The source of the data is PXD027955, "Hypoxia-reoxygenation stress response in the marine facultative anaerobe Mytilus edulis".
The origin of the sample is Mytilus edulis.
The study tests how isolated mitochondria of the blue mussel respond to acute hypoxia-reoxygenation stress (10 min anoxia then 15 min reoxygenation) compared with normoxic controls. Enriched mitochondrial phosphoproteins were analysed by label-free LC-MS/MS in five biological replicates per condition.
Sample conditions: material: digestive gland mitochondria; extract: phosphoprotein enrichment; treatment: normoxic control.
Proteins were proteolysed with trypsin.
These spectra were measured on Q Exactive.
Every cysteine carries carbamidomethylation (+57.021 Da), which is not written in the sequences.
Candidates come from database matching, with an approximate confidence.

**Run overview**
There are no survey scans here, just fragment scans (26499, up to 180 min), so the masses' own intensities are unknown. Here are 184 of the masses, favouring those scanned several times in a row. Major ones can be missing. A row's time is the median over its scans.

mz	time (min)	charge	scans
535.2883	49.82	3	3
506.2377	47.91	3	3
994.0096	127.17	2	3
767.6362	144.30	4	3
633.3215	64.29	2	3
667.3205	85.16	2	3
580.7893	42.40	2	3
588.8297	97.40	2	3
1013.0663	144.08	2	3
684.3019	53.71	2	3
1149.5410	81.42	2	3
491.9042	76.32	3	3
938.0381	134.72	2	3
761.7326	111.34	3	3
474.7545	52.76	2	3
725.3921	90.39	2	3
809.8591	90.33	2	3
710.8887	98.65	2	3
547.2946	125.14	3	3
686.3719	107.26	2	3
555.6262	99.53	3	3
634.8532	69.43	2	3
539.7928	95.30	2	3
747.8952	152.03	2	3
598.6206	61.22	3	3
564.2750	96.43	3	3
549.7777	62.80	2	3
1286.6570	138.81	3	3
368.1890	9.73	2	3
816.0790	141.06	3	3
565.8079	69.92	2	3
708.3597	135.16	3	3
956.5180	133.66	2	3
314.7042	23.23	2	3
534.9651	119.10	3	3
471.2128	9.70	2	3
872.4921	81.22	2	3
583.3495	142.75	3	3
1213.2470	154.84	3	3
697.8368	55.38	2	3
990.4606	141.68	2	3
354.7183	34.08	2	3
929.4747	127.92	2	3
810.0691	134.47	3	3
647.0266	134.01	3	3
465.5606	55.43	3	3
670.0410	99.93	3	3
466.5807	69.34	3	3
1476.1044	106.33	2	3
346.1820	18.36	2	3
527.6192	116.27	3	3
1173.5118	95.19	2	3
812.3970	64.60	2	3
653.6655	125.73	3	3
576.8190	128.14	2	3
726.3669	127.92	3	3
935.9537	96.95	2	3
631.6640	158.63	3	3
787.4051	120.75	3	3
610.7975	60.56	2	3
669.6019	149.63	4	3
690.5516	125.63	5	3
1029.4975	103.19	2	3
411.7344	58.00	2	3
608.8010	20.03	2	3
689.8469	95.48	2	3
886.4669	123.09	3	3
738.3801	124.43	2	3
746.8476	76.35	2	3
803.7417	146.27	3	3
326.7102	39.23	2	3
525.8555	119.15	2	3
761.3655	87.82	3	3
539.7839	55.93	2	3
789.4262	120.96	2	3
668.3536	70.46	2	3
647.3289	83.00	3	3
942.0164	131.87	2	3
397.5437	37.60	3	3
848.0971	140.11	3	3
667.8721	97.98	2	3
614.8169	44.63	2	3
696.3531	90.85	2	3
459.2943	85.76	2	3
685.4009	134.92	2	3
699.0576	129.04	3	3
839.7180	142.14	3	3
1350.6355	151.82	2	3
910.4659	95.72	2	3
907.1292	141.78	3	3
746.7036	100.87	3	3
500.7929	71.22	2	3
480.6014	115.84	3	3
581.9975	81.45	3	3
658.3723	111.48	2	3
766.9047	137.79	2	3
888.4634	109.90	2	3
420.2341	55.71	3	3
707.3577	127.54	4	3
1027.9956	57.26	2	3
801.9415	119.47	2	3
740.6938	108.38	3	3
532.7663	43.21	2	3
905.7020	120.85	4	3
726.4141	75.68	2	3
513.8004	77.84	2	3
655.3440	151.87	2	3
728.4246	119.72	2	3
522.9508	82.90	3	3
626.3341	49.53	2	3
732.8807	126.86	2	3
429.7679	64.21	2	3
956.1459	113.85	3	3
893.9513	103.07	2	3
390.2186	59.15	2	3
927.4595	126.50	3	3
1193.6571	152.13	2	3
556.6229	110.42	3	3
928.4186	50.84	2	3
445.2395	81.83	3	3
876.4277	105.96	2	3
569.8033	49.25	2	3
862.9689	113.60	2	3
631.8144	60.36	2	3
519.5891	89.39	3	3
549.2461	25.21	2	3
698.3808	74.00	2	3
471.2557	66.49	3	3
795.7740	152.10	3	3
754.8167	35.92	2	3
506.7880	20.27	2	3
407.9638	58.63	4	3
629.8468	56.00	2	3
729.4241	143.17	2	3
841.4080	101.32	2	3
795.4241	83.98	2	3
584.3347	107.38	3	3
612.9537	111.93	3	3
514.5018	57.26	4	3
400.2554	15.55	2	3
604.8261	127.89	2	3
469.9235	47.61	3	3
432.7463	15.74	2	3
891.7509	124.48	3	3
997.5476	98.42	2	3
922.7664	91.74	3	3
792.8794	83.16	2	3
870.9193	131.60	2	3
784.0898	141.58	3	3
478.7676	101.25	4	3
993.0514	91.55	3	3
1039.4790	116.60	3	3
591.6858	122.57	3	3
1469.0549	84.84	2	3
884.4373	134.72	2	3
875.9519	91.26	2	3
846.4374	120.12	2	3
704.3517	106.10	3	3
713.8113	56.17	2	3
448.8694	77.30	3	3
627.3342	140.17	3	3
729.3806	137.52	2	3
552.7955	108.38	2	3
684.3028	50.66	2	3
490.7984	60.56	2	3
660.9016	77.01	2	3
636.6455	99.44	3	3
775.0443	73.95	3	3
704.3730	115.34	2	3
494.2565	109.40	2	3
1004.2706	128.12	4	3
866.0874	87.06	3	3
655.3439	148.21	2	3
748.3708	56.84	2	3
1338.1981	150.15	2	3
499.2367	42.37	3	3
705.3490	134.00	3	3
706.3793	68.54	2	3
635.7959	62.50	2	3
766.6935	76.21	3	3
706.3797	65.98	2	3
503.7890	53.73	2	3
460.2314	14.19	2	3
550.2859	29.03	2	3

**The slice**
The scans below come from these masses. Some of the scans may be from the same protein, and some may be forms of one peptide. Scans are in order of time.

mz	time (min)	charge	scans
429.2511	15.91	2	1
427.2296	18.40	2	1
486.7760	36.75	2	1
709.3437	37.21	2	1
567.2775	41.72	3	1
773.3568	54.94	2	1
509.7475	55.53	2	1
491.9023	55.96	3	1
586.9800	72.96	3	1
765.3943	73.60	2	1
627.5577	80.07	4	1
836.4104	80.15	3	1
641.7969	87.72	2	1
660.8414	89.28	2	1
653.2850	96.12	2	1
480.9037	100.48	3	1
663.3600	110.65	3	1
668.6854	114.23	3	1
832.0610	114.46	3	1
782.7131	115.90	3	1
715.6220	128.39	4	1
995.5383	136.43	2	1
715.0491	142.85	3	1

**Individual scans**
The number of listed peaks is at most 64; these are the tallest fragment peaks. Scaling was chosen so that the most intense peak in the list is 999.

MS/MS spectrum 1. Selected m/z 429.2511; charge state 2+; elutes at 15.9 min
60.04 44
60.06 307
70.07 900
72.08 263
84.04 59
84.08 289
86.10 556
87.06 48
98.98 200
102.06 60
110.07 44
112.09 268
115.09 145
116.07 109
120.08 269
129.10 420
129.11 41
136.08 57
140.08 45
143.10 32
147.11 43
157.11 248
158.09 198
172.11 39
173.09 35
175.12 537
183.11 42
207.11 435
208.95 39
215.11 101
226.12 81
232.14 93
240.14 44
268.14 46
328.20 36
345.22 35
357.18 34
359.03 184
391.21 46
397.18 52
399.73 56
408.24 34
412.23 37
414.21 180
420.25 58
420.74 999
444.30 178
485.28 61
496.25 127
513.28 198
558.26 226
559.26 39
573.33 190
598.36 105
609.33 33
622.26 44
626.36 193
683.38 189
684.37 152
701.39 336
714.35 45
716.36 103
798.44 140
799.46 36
Leading candidate: RQEVLGR
Est. probability: 0.99
Protein: SPTA (MEDL_68691, A0A8S3VPY6)
Peak assignments:
72.08	imm V
84.04	imm E-18
86.10	imm L/I
102.06	imm E
112.09	imm R-17
129.11	a1
157.11	y1-18
158.09	y1-17
175.12	y1
215.11	y2-17
232.14	y2
268.14	b2-17
328.20	y3-17
345.22	y3
357.18	int(QEV)
397.18	b3-17
414.21	b3
420.25	precursor-18(2+)
420.74	precursor-17(2+)
444.30	y4
485.28	a4
496.25	b4-17
513.28	b4
573.33	y5
598.36	a5
609.33	b5-17
626.36	b5
683.38	b6
684.37	y6-17
701.39	y6

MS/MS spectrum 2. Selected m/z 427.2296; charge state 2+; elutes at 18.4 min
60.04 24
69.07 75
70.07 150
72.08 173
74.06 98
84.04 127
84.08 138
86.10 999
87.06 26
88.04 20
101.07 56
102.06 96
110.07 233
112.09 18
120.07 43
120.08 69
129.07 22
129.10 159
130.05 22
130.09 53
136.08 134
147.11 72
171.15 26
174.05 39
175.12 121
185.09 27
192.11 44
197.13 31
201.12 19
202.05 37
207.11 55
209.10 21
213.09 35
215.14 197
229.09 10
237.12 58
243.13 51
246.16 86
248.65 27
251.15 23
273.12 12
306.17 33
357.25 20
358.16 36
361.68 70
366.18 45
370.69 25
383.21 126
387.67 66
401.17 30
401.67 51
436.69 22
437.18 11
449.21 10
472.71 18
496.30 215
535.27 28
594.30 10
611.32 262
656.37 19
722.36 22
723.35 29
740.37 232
Leading candidate: IEDLHAR
Est. probability: 0.99
Protein: SPTA (MEDL_68691, A0A8S3VPY6)
Peak assignments:
84.04	imm E-18
86.10	imm L/I
88.04	imm D
102.06	imm E
110.07	imm H
112.09	imm R-17
175.12	y1
209.10	int(HA)
215.14	a2
243.13	b2
246.16	y2
248.65	y4(2+)
251.15	int(LH)
306.17	y5(2+)
358.16	b3
361.68	y6-18(2+)
370.69	y6(2+)
383.21	y3
496.30	y4
594.30	y5-17
611.32	y5
722.36	y6-18
740.37	y6

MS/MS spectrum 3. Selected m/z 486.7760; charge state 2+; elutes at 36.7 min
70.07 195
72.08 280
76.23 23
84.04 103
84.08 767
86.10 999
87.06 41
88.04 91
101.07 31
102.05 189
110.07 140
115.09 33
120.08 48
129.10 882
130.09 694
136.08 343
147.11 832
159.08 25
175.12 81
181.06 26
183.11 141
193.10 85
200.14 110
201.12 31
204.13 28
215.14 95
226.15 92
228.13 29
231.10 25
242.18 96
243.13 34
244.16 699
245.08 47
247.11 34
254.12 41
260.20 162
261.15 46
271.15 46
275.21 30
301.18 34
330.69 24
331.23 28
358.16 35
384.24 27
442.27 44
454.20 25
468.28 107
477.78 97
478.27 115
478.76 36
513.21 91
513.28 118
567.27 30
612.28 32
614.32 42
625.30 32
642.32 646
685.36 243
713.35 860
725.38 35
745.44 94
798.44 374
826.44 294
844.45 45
Leading candidate: NRLEEALK
Est. probability: 0.98
Protein: SPTA (MEDL_68691, A0A8S3VPY6)
Peak assignments:
84.04	imm E-18
84.08	imm K-17
86.10	imm L/I
87.06	a1
102.05	imm E
129.10	y1-18
130.09	y1-17
147.11	y1
215.14	int(LE-28)
242.18	y2-18
243.13	int(LE)
254.12	b2-17
260.20	y2
271.15	b2
331.23	y3
384.24	b3
513.28	b4
614.32	a5
625.30	b5-17
642.32	b5
685.36	a6
713.35	b6
798.44	a7
826.44	b7

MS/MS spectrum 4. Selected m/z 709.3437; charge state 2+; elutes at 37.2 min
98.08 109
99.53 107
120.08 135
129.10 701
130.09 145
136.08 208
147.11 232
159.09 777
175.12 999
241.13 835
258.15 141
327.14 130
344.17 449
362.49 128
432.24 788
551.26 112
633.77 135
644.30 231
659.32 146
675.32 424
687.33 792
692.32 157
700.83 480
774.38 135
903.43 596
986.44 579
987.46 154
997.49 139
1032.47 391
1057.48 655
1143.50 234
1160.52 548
Leading candidate: TRQEEVNEAWR
Est. probability: 0.99
Protein: SPTA (MEDL_68691, A0A8S3VPY6)
Peak assignments:
159.09	imm W
175.12	y1
241.13	b2-17
258.15	b2
344.17	y2-17
432.24	y3
644.30	b5
675.32	y5
700.83	precursor-17(2+)
774.38	y6
903.43	y7
986.44	b8
1032.47	y8
1057.48	b9
1143.50	y9-17
1160.52	y9

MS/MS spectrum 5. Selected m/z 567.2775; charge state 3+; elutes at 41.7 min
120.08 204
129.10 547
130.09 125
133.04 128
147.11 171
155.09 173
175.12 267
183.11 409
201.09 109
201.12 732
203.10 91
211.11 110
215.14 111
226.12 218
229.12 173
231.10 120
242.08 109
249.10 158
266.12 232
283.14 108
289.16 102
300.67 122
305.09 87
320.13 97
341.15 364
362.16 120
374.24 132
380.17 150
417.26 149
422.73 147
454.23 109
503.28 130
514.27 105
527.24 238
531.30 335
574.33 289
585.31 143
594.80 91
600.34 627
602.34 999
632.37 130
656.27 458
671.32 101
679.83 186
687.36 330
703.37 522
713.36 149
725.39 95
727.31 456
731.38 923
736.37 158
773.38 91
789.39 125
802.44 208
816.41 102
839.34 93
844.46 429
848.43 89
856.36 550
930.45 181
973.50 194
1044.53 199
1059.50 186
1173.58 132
Leading candidate: HQNFEAELEANKNR
Est. probability: 0.99
Protein: SPTA (MEDL_68691, A0A8S3VPY6)
Peak assignments:
120.08	imm F
175.12	y1
201.09	int(EA)
249.10	b2-17
266.12	b2
289.16	y2
320.13	b5-17(2+)
362.16	b3-18
380.17	b3
417.26	y3
422.73	y7(2+)
514.27	y4-17
527.24	b4
531.30	y4
585.31	y5-17
602.34	y5
656.27	b5
713.36	y6-18
727.31	b6
731.38	y6
844.46	y7
856.36	b7
973.50	y8
1044.53	y9
1173.58	y10
Likely co-fragmented peptide: EVLGNKENESPENIK (3+), giving y1 147.11, b2 229.12, y3 374.24, y4 503.28, y5 600.34, y6 687.36, y7 816.41, y8 930.45

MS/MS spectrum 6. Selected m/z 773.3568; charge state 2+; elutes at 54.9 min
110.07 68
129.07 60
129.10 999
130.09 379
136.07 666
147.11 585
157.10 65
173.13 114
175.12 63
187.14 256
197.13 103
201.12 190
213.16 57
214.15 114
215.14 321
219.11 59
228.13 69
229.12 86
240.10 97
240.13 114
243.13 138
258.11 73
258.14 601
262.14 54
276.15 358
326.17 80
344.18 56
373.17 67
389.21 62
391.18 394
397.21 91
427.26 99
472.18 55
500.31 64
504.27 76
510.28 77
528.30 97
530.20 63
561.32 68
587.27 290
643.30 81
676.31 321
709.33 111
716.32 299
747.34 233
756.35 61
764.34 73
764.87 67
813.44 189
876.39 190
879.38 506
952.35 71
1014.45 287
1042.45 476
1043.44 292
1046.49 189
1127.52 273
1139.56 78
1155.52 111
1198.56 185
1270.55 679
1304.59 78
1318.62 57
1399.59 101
Leading candidate: TVRDDEYYIDEK
Est. probability: 0.99
Protein: Arrestin C-terminal-like domain-containing protein (MEDL_24421, A0A8S3RLR7)
Peak assignments:
129.10	y1-18
130.09	y1-17
136.07	imm Y
147.11	y1
173.13	a2
201.12	b2
229.12	int(ID)
258.14	y2-18
276.15	y2
373.17	y3-18
391.18	y3
504.27	y4
587.27	b5
716.32	b6
764.34	precursor-18(2+)
879.38	b7
1014.45	a8
1042.45	b8
1155.52	b9
1270.55	b10
1399.59	b11

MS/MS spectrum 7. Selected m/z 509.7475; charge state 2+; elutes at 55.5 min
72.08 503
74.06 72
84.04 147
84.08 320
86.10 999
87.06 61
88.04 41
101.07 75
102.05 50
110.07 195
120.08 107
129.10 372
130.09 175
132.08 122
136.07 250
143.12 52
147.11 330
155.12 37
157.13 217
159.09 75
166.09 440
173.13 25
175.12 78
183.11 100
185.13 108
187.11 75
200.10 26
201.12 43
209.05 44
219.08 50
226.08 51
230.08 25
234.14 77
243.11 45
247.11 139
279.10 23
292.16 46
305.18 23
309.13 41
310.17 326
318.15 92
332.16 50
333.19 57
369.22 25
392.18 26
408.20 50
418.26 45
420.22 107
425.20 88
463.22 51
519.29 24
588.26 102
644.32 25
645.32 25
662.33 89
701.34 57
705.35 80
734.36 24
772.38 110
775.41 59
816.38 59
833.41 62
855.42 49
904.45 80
Leading candidate: VM[+15.9949]AIYDYK
Est. probability: 0.99
Protein: SPTA (MEDL_68691, A0A8S3VPY6)
Peak assignments:
72.08	imm V
84.08	imm K-17
86.10	imm L/I
88.04	imm D
129.10	y1-18
130.09	y1-17
136.07	imm Y
147.11	y1
157.13	int(AI-28)
183.11	b2-64
185.13	int(AI)
219.08	int(M[+15.9949]A)
247.11	b2
279.10	int(YD)
292.16	y2-18
310.17	y2
318.15	b3
332.16	int(M[+15.9949]AI)
392.18	int(IYD)
425.20	y3
463.22	int(AIYD)
588.26	y4
645.32	b6-64
701.34	y5
772.38	y6
855.42	y7-64

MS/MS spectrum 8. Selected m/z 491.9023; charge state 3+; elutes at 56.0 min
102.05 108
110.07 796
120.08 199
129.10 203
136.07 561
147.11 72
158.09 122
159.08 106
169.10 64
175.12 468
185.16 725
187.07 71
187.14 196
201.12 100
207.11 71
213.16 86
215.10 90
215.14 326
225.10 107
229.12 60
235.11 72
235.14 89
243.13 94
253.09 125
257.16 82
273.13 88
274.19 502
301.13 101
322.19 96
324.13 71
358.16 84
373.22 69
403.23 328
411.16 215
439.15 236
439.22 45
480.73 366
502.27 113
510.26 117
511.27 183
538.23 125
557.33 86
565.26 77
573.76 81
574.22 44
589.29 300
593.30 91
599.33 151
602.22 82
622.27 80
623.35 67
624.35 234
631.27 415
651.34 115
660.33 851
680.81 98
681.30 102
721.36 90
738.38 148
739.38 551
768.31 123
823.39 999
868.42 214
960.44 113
Leading candidate: LVDADHYAADEVR
Est. probability: 0.99
Protein: SPTA (MEDL_68691, A0A8S3VPY6)
Peak assignments:
102.05	imm E
110.07	imm H
136.07	imm Y
158.09	y1-17
159.08	int(DA-28)
175.12	y1
185.16	a2
187.07	int(DA)
201.12	int(EV-28)
207.11	int(YA-28)
213.16	b2
215.10	int(VD)
225.10	int(DH-28)
229.12	int(EV)
235.11	int(YA)
253.09	int(DH)
257.16	y2-17
273.13	int(HY-28)
274.19	y2
301.13	int(HY)
324.13	int(ADH)
403.23	y3
439.15	int(DADH)
480.73	y8(2+)
573.76	y10(2+)
589.29	y5
622.27	y11-18(2+)
631.27	y11(2+)
660.33	y6
680.81	y12(2+)
681.30	y12(2+) isotope
823.39	y7
960.44	y8

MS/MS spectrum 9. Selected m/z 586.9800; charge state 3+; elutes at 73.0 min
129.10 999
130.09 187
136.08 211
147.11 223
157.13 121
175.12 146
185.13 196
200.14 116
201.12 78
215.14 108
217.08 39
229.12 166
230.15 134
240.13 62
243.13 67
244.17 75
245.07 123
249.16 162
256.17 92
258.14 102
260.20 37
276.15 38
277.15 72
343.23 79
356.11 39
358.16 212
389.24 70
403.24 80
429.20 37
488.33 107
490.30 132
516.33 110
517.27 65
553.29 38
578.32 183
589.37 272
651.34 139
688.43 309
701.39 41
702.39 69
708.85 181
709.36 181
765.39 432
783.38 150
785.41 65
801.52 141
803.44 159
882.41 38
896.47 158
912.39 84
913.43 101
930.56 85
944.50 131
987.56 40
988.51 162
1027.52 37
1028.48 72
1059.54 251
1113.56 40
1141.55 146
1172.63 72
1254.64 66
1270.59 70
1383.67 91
Leading candidate: TKLDELANAREELEK
Est. probability: 0.99
Protein: SPTA (MEDL_68691, A0A8S3VPY6)
Peak assignments:
129.10	y1-18
130.09	y1-17
147.11	y1
230.15	b2
258.14	y2-18
276.15	y2
343.23	b3
358.16	int(LDE)
389.24	y3
553.29	y14(3+)
651.34	y11(2+)
708.85	y12(2+)
765.39	y13(2+)
785.41	y6-18
988.51	y8
1059.54	y9
1172.63	y10

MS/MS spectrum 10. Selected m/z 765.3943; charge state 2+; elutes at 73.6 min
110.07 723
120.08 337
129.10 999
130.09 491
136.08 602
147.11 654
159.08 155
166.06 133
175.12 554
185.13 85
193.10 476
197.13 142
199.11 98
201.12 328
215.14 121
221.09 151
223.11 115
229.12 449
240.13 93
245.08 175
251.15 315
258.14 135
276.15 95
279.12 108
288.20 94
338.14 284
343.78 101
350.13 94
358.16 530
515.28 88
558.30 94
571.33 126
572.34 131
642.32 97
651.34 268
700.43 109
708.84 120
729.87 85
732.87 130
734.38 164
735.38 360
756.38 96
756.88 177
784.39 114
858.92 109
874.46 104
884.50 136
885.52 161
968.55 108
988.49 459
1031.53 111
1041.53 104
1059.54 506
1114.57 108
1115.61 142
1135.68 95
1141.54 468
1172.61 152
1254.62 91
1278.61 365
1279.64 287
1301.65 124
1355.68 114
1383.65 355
Compared with scan 9, the neutral mass is about 229.14 Da lighter. The peaks in common include that scan's y1, y2, y8, y9, y10, y11(2+) and y12(2+).
Leading candidate: LDELANAREELEK
Est. probability: 0.99
Protein: SPTA (MEDL_68691, A0A8S3VPY6)
Peak assignments:
129.10	y1-18
130.09	y1-17
147.11	y1
201.12	a2
229.12	b2
258.14	y2-18
276.15	y2
358.16	b3
642.32	y11-18(2+)
651.34	y11(2+)
708.84	y12(2+)
756.38	precursor-18(2+)
756.88	precursor-17(2+)
874.46	y7
988.49	y8
1041.53	y9-18
1059.54	y9
1141.54	b10
1172.61	y10
1254.62	b11
1301.65	y11
1355.68	a12
1383.65	b12

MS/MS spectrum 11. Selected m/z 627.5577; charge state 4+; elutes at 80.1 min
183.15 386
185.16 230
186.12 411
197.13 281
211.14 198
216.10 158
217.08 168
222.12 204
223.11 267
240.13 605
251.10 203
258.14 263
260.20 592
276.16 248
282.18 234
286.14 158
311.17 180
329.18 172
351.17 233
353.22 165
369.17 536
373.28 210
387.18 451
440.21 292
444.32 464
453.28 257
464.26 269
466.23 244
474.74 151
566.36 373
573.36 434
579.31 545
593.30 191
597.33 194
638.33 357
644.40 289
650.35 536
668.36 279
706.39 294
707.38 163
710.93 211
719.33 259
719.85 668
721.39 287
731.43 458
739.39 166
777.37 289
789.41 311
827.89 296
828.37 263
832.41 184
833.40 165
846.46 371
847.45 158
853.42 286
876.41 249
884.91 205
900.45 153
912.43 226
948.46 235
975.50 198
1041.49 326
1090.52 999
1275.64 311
Leading candidate: EKEPIAANTDYGKDEDSAEALLK
Est. probability: 0.99
Protein: SPTA (MEDL_68691, A0A8S3VPY6)
Peak assignments:
183.15	int(PI-28)
186.12	int(GK)
211.14	int(PI)
216.10	int(NT)
217.08	int(TD)
240.13	b2-18
258.14	b2
260.20	y2
282.18	int(PIA)
353.22	int(PIAA)
369.17	b3-18
373.28	y3
387.18	b3
444.32	y4
466.23	b4-18
573.36	y5
579.31	b5-18
597.33	b5
638.33	y12(2+)
644.40	y6
650.35	b6-18
668.36	b6
719.85	y13(2+)
721.39	b7-18
731.43	y7
739.39	b7
777.37	y14(2+)
827.89	y15(2+)
846.46	y8
876.41	y16-17(2+)
884.91	y16(2+)
975.50	y9
1090.52	y10
1275.64	y12

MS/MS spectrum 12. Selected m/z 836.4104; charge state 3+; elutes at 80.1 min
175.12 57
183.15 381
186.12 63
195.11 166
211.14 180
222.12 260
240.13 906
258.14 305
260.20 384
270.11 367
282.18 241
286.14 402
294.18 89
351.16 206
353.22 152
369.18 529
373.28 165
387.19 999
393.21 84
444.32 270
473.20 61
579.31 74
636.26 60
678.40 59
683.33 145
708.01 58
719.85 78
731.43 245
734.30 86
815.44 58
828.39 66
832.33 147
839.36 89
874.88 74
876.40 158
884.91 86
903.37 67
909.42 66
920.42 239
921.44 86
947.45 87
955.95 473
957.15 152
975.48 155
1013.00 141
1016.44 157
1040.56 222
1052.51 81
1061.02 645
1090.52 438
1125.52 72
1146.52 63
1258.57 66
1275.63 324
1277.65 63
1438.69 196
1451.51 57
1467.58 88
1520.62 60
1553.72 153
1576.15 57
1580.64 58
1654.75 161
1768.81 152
The same neutral mass as scan 11, in a different charge state and at about the same time. Recurring here: scan 11's y3, y4, y7, y9, y10, y12, y13(2+) and y16(2+).
Leading candidate: EKEPIAANTDYGKDEDSAEALLK
Est. probability: 0.99
Protein: SPTA (MEDL_68691, A0A8S3VPY6)
Peak assignments:
183.15	int(PI-28)
186.12	int(GK)
211.14	int(PI)
240.13	b2-18
258.14	b2
260.20	y2
282.18	int(PIA)
353.22	int(PIAA)
369.18	b3-18
373.28	y3
387.19	b3
444.32	y4
579.31	b5-18
719.85	y13(2+)
731.43	y7
876.40	y16-17(2+)
884.91	y16(2+)
920.42	y17(2+)
947.45	y18-17(2+)
955.95	y18(2+)
975.48	y9
1052.51	b10-17
1061.02	y20(2+)
1090.52	y10
1125.52	y21(2+)
1275.63	y12
1438.69	y13
1553.72	y14
1654.75	y15
1768.81	y16

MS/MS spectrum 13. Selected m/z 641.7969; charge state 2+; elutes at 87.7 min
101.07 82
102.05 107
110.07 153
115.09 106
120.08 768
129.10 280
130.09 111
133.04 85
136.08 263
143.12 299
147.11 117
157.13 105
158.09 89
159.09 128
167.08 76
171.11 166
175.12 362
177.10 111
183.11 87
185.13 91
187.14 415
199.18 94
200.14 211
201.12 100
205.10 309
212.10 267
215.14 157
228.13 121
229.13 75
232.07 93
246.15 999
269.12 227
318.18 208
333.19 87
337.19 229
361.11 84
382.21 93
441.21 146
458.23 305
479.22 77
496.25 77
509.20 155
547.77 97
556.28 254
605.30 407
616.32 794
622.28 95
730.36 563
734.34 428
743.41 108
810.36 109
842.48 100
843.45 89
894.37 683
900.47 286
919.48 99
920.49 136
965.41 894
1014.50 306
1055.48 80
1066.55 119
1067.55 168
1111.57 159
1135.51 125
Leading candidate: FGIACEFPDAR
Est. probability: 0.99
Protein: TMOD (MEDL_14474, A0A8S3QS36)
Peak assignments:
102.05	imm E
120.08	imm F
133.04	imm C(cam)
143.12	int(GI-28)
157.13	int(IA-28)
158.09	y1-17
171.11	int(GI)
175.12	y1
177.10	a2
185.13	int(IA)
205.10	b2
229.13	y2-17
232.07	int(AC)
246.15	y2
318.18	b3
361.11	int(ACE)
441.21	y4-17
458.23	y4
605.30	y5
734.34	y6
894.37	y7
965.41	y8
1135.51	y10

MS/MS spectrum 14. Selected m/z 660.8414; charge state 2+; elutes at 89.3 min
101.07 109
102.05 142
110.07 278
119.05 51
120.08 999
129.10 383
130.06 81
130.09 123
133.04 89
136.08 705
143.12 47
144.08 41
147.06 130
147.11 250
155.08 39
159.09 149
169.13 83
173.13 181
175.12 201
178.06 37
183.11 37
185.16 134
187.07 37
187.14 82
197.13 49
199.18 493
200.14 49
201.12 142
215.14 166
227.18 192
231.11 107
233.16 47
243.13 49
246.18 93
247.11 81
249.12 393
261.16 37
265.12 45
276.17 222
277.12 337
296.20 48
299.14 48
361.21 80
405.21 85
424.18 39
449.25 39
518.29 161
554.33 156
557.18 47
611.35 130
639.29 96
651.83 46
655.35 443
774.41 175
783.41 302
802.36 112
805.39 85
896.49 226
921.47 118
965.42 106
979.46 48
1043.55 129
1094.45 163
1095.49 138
Leading candidate: unassigned

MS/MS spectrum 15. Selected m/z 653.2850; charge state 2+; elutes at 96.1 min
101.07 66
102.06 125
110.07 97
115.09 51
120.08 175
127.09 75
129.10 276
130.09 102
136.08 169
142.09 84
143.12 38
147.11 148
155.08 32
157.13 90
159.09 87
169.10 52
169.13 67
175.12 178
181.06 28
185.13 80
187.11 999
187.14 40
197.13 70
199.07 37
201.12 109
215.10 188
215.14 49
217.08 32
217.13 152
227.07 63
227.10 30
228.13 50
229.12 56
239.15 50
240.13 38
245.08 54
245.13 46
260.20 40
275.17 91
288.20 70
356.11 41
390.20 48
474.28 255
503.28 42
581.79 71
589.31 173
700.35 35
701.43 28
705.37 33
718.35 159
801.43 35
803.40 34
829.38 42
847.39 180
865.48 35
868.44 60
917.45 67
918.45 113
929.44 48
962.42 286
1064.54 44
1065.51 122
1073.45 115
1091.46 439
Leading candidate: DVEDEEDWIR
Est. probability: 0.99
Protein: SPTA (MEDL_68691, A0A8S3VPY6)
Peak assignments:
102.06	imm E
159.09	imm W
175.12	y1
187.11	a2
201.12	int(VE-28)
215.10	b2
217.08	int(ED-28)
227.07	int(ED-18)
229.12	int(VE)
245.08	int(ED)
288.20	y2
474.28	y3
589.31	y4
700.35	y5-18
718.35	y5
829.38	y6-18
847.39	y6
962.42	y7
1073.45	y8-18
1091.46	y8
Likely co-fragmented peptide: AAPFNNWLDGAK (2+), giving y1 147.11, b3 240.13, y3 275.17, y4 390.20, y5 503.28, y7 803.40, y8 917.45

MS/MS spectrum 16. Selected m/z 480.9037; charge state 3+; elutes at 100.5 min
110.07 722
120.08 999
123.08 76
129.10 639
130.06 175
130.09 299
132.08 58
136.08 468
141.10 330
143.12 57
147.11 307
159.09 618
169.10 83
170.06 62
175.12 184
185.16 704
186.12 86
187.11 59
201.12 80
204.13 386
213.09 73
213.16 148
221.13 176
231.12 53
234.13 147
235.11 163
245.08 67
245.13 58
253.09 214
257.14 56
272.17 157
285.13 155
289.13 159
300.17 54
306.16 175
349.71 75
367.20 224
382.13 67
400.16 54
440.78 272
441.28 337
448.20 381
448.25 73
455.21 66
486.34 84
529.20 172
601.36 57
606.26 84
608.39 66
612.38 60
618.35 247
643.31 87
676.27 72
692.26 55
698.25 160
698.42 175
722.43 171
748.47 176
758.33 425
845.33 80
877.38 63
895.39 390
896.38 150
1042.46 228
Leading candidate: VLWFHDEFYGK
Est. probability: 0.99
Protein: Otopetrin-2 (MEDL_66828, A0A8S3VJZ8)
Peak assignments:
110.07	imm H
120.08	imm F
129.10	y1-18
130.09	y1-17
136.08	imm Y
147.11	y1
159.09	imm W
185.16	a2
186.12	y2-18
187.11	y2-17
204.13	y2
213.16	b2
245.08	int(DE)
253.09	int(HD)
257.14	int(FH-28)
272.17	int(LW-28)
285.13	int(FH)
300.17	int(LW)
367.20	y3
382.13	int(HDE)
400.16	int(FHD)
448.20	y7(2+)
455.21	b7-18(2+)
529.20	int(FHDE)
606.26	y9-17(2+)
643.31	y5
758.33	y6
877.38	y7-18
895.39	y7
1042.46	y8

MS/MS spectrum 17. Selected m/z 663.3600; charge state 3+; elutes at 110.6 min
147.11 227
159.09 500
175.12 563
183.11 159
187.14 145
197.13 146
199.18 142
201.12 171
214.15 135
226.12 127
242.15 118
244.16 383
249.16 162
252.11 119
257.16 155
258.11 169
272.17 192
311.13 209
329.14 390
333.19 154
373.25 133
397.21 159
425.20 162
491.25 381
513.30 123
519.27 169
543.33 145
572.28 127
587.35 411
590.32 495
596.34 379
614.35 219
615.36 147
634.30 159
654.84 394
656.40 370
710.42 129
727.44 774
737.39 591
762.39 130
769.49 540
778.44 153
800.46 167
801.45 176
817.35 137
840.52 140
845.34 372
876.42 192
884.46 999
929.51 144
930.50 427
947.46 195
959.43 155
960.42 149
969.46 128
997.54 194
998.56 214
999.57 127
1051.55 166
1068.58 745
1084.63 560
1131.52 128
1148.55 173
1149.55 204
Leading candidate: KGDVLTLLNSANKDWWK
Est. probability: 0.99
Protein: SPTA (MEDL_68691, A0A8S3VPY6)
Peak assignments:
147.11	y1
159.09	imm W
257.16	b5(2+)
333.19	y2
513.30	b5
519.27	y3
596.34	b6-18
614.35	b6
634.30	y4
710.42	b7-17
727.44	b7
762.39	y5
840.52	b8
876.42	y6
930.50	y16(2+)
947.46	y7
1131.52	y9-17
1148.55	y9
1149.55	y9 isotope
Likely co-fragmented peptide: GHYTEGAELVENVVDVVR (3+), giving y1 175.12, y5 587.35, y7 800.46, b8 845.34, y8 929.51

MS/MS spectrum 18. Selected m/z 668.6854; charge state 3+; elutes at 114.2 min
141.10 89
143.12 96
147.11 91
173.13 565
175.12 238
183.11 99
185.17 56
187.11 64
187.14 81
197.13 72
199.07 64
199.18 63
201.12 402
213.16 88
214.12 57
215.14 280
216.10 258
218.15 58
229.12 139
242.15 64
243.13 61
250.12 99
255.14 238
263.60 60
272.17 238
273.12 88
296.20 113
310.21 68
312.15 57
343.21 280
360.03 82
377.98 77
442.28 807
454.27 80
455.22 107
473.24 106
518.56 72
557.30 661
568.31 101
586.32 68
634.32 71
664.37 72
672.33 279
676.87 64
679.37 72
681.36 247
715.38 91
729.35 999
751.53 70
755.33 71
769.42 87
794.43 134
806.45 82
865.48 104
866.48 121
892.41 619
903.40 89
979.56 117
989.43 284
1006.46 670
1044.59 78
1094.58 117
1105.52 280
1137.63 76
Leading candidate: SLNTGIVTLVNYGDDVAPR
Est. probability: 0.99
Protein: ADAM10 (MEDL_12930, A0A8S3QYU6)
Peak assignments:
173.13	a2
175.12	y1
183.11	b2-18
185.17	int(IV-28)
187.14	int(TL-28)
197.13	int(TL-18)
201.12	b2
213.16	int(IV)
214.12	int(VN)
215.14	int(TL)
216.10	int(NT)
255.14	y2-17
272.17	y2
273.12	int(NTG)
343.21	y3
442.28	y4
455.22	b5-18
473.24	b5
557.30	y5
568.31	b6-18
586.32	b6
672.33	y6
729.35	y7
769.42	b8-17
892.41	y8
989.43	y9-17
1006.46	y9
1105.52	y10

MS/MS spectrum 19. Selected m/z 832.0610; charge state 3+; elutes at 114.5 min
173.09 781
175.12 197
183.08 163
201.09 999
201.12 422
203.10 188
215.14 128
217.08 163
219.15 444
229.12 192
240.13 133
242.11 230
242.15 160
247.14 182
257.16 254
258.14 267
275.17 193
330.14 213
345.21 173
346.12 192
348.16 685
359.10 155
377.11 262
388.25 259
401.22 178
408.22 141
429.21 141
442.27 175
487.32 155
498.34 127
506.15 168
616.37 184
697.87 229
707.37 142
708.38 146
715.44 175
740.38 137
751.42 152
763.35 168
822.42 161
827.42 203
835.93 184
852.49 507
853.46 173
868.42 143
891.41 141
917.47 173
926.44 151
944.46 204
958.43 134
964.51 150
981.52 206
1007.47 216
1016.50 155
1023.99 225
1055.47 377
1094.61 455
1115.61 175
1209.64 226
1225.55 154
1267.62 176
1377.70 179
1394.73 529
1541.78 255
Leading candidate: EAFVCSEEFGQDLEHVEVLQK picked at isotope +1
Est. probability: 0.99
Protein: SPTA (MEDL_68691, A0A8S3VPY6)
Peak assignments:
173.09	a2
183.08	b2-18
201.09	b2
201.12	int(DL-28)
217.08	int(SE)
219.15	int(FV-28)
229.12	int(DL)
242.15	int(LQ)
247.14	int(FV)
257.16	y2-18
258.14	y2-17
275.17	y2
330.14	b3-18
346.12	int(SEE)
348.16	b3
359.10	int(CSE-18)
377.11	int(CSE)
388.25	y3
429.21	b4-18
487.32	y4
506.15	int(CSEE)
616.37	y5
697.87	y12(2+)
715.44	y6
827.42	y14-17(2+)
835.93	y14(2+)
852.49	y7
964.51	y8-17
981.52	y8
1023.99	y17(2+)
1094.61	y9
1209.64	y10
1377.70	y12-17
1394.73	y12
1541.78	y13

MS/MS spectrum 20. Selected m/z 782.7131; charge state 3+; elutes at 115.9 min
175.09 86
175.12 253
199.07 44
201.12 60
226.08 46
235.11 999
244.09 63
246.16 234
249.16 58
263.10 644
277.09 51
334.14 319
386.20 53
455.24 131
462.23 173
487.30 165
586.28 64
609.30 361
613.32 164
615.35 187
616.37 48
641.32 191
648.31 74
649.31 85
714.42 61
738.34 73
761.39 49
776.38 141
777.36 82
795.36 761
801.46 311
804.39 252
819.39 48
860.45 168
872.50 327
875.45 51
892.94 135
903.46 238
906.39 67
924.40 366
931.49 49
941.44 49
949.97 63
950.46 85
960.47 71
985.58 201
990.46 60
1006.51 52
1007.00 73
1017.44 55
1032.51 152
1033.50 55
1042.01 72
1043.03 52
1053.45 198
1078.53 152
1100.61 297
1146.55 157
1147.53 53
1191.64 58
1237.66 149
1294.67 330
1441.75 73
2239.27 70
Leading candidate: DFALNNDNFGHDLASVQALQR picked at isotope +1
Est. probability: 0.95
Protein: SPTA (MEDL_68691, A0A8S3VPY6)
Peak assignments:
175.12	y1
235.11	a2
263.10	b2
334.14	b3
386.20	int(ASVQ)
487.30	y4
615.35	y5
714.42	y6
776.38	precursor-18(3+)
801.46	y7
872.50	y8
892.94	y16(2+)
941.44	y17-17(2+)
985.58	y9
1006.51	y18(2+)
1007.00	y18(2+) isotope
1033.50	y19-17(2+)
1100.61	y10
1237.66	y11
1294.67	y12
1441.75	y13

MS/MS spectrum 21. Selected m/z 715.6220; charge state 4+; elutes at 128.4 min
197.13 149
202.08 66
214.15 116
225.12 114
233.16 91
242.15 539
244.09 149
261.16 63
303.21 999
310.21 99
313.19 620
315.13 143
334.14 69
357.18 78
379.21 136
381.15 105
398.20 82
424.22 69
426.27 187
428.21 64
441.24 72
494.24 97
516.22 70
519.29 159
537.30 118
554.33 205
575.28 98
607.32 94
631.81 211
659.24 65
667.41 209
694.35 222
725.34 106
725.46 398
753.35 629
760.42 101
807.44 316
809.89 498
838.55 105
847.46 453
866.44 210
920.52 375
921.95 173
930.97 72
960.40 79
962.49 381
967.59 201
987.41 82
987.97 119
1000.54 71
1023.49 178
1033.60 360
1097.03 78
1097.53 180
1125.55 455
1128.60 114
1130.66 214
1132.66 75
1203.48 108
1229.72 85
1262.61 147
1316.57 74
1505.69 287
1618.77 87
Leading candidate: IQALQLFADQLIGGEHYDSGAITDKR
Est. probability: 0.99
Protein: SPTA (MEDL_68691, A0A8S3VPY6)
Peak assignments:
214.15	a2
225.12	b2-17
233.16	int(LF-28)
242.15	b2
244.09	int(DQ)
261.16	int(LF)
303.21	y2
313.19	b3
315.13	int(ADQ)
334.14	int(FAD)
357.18	int(DQL)
426.27	b4
428.21	int(ADQL)
441.24	int(QALQ)
519.29	y4
537.30	b5-17
554.33	b5
631.81	y11(2+)
667.41	b6
753.35	y14(2+)
760.42	y7
809.89	y15(2+)
847.46	y8
866.44	y16(2+)
921.95	y17-17(2+)
962.49	y9
987.97	y18(2+)
1000.54	b9
1023.49	y19(2+)
1097.03	y20(2+)
1097.53	y20(2+) isotope
1125.55	y10
1128.60	b10
1262.61	y11
1505.69	y14
1618.77	y15

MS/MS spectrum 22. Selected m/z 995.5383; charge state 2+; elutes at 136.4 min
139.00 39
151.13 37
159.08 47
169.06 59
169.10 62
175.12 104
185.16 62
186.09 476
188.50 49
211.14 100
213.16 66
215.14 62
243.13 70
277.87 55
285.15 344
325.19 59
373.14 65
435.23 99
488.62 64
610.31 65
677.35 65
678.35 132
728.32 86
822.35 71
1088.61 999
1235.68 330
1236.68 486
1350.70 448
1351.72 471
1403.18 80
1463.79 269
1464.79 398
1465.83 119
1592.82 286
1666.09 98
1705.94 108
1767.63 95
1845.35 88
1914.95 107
Leading candidate: GQVLELDFPITVATAPYR
Est. probability: 0.99
Protein: Arrestin C-terminal-like domain-containing protein (MEDL_24421, A0A8S3RLR7)
Peak assignments:
169.06	b2-17
169.10	int(AP)
175.12	y1
186.09	b2
211.14	int(PI)
215.14	int(IT)
243.13	int(LE)
285.15	b3
435.23	y3
678.35	y6
1088.61	y10
1235.68	y11
1236.68	y11 isotope
1350.70	y12
1463.79	y13
1464.79	y13 isotope
1592.82	y14

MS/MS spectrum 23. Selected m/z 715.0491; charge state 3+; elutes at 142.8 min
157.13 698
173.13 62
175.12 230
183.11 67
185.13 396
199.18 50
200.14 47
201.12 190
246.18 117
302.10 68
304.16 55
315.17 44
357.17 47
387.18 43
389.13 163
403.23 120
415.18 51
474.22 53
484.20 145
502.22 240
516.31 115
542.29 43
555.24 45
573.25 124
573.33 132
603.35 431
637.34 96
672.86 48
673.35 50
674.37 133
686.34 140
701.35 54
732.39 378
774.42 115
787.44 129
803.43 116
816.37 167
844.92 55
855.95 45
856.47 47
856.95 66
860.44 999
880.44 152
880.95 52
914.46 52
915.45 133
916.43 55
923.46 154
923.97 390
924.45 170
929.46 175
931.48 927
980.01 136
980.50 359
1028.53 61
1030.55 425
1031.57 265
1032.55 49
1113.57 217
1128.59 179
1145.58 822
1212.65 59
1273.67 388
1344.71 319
Leading candidate: AIISADDLAKDVAGAESLVER
Est. probability: 0.99
Protein: SPTA (MEDL_68691, A0A8S3VPY6)
Peak assignments:
157.13	a2
173.13	int(IS-28)
175.12	y1
183.11	int(IS-18)
185.13	b2
200.14	int(AK)
201.12	int(IS)
302.10	int(ADD)
304.16	y2
315.17	int(AKD)
387.18	int(ISAD)
389.13	int(SADD)
403.23	y3
415.18	int(ADDL)
516.31	y4
603.35	y5
637.34	y12(2+)
672.86	y13(2+)
686.34	b7
732.39	y6
803.43	y7
860.44	y8
914.46	y9-17
923.46	y18(2+)
931.48	y9
980.01	y19(2+)
1030.55	y10
1113.57	b11
1145.58	y11
1212.65	b12
1273.67	y12
1344.71	y13

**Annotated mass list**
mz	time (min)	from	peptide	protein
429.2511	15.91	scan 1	RQEVLGR	SPTA (A0A8S3VPY6)
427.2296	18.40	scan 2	IEDLHAR	SPTA (A0A8S3VPY6)
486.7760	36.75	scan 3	NRLEEALK	SPTA (A0A8S3VPY6)
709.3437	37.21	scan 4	TRQEEVNEAWR	SPTA (A0A8S3VPY6)
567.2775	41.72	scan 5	HQNFEAELEANKNR	SPTA (A0A8S3VPY6)
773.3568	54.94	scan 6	TVRDDEYYIDEK	Arrestin C-terminal-like domain-containing protein (A0A8S3RLR7)
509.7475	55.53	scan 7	VM[+15.9949]AIYDYK	SPTA (A0A8S3VPY6)
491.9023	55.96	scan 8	LVDADHYAADEVR	SPTA (A0A8S3VPY6)
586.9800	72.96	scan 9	TKLDELANAREELEK	SPTA (A0A8S3VPY6)
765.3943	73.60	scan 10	LDELANAREELEK	SPTA (A0A8S3VPY6)
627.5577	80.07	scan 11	EKEPIAANTDYGKDEDSAEALLK	SPTA (A0A8S3VPY6)
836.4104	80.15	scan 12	EKEPIAANTDYGKDEDSAEALLK	SPTA (A0A8S3VPY6)
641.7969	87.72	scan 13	FGIACEFPDAR	TMOD (A0A8S3QS36)
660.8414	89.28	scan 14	unknown	-
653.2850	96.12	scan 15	DVEDEEDWIR	SPTA (A0A8S3VPY6)
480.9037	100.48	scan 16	VLWFHDEFYGK	Otopetrin-2 (A0A8S3VJZ8)
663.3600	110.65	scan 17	KGDVLTLLNSANKDWWK	SPTA (A0A8S3VPY6)
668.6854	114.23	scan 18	SLNTGIVTLVNYGDDVAPR	ADAM10 (A0A8S3QYU6)
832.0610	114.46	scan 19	EAFVCSEEFGQDLEHVEVLQK picked at isotope +1	SPTA (A0A8S3VPY6)
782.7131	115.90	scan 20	DFALNNDNFGHDLASVQALQR picked at isotope +1	SPTA (A0A8S3VPY6)
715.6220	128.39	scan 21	IQALQLFADQLIGGEHYDSGAITDKR	SPTA (A0A8S3VPY6)
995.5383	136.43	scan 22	GQVLELDFPITVATAPYR	Arrestin C-terminal-like domain-containing protein (A0A8S3RLR7)
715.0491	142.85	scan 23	AIISADDLAKDVAGAESLVER	SPTA (A0A8S3VPY6)

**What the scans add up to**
- Scans 1, 2, 3, 4, 5, 7, 8, 9, 10, 11, 12, 15, 17, 19, 20, 21 and 23: 16 peptides of SPTA (MEDL_68691, A0A8S3VPY6). These scans cover residues 53-59, 203-223, 262-272, 416-436, 461-473, 648-661, 818-825, 832-841, 905-911, 948-970, 1012-1019, 1030-1046, 1237-1257, 1387-1401 and 1410-1435 of its 1793 residues.
- Scans 6 and 22: 2 peptides of Arrestin C-terminal-like domain-containing protein (MEDL_24421, A0A8S3RLR7). These scans cover residues 37-48 and 268-285 of its 573 residues.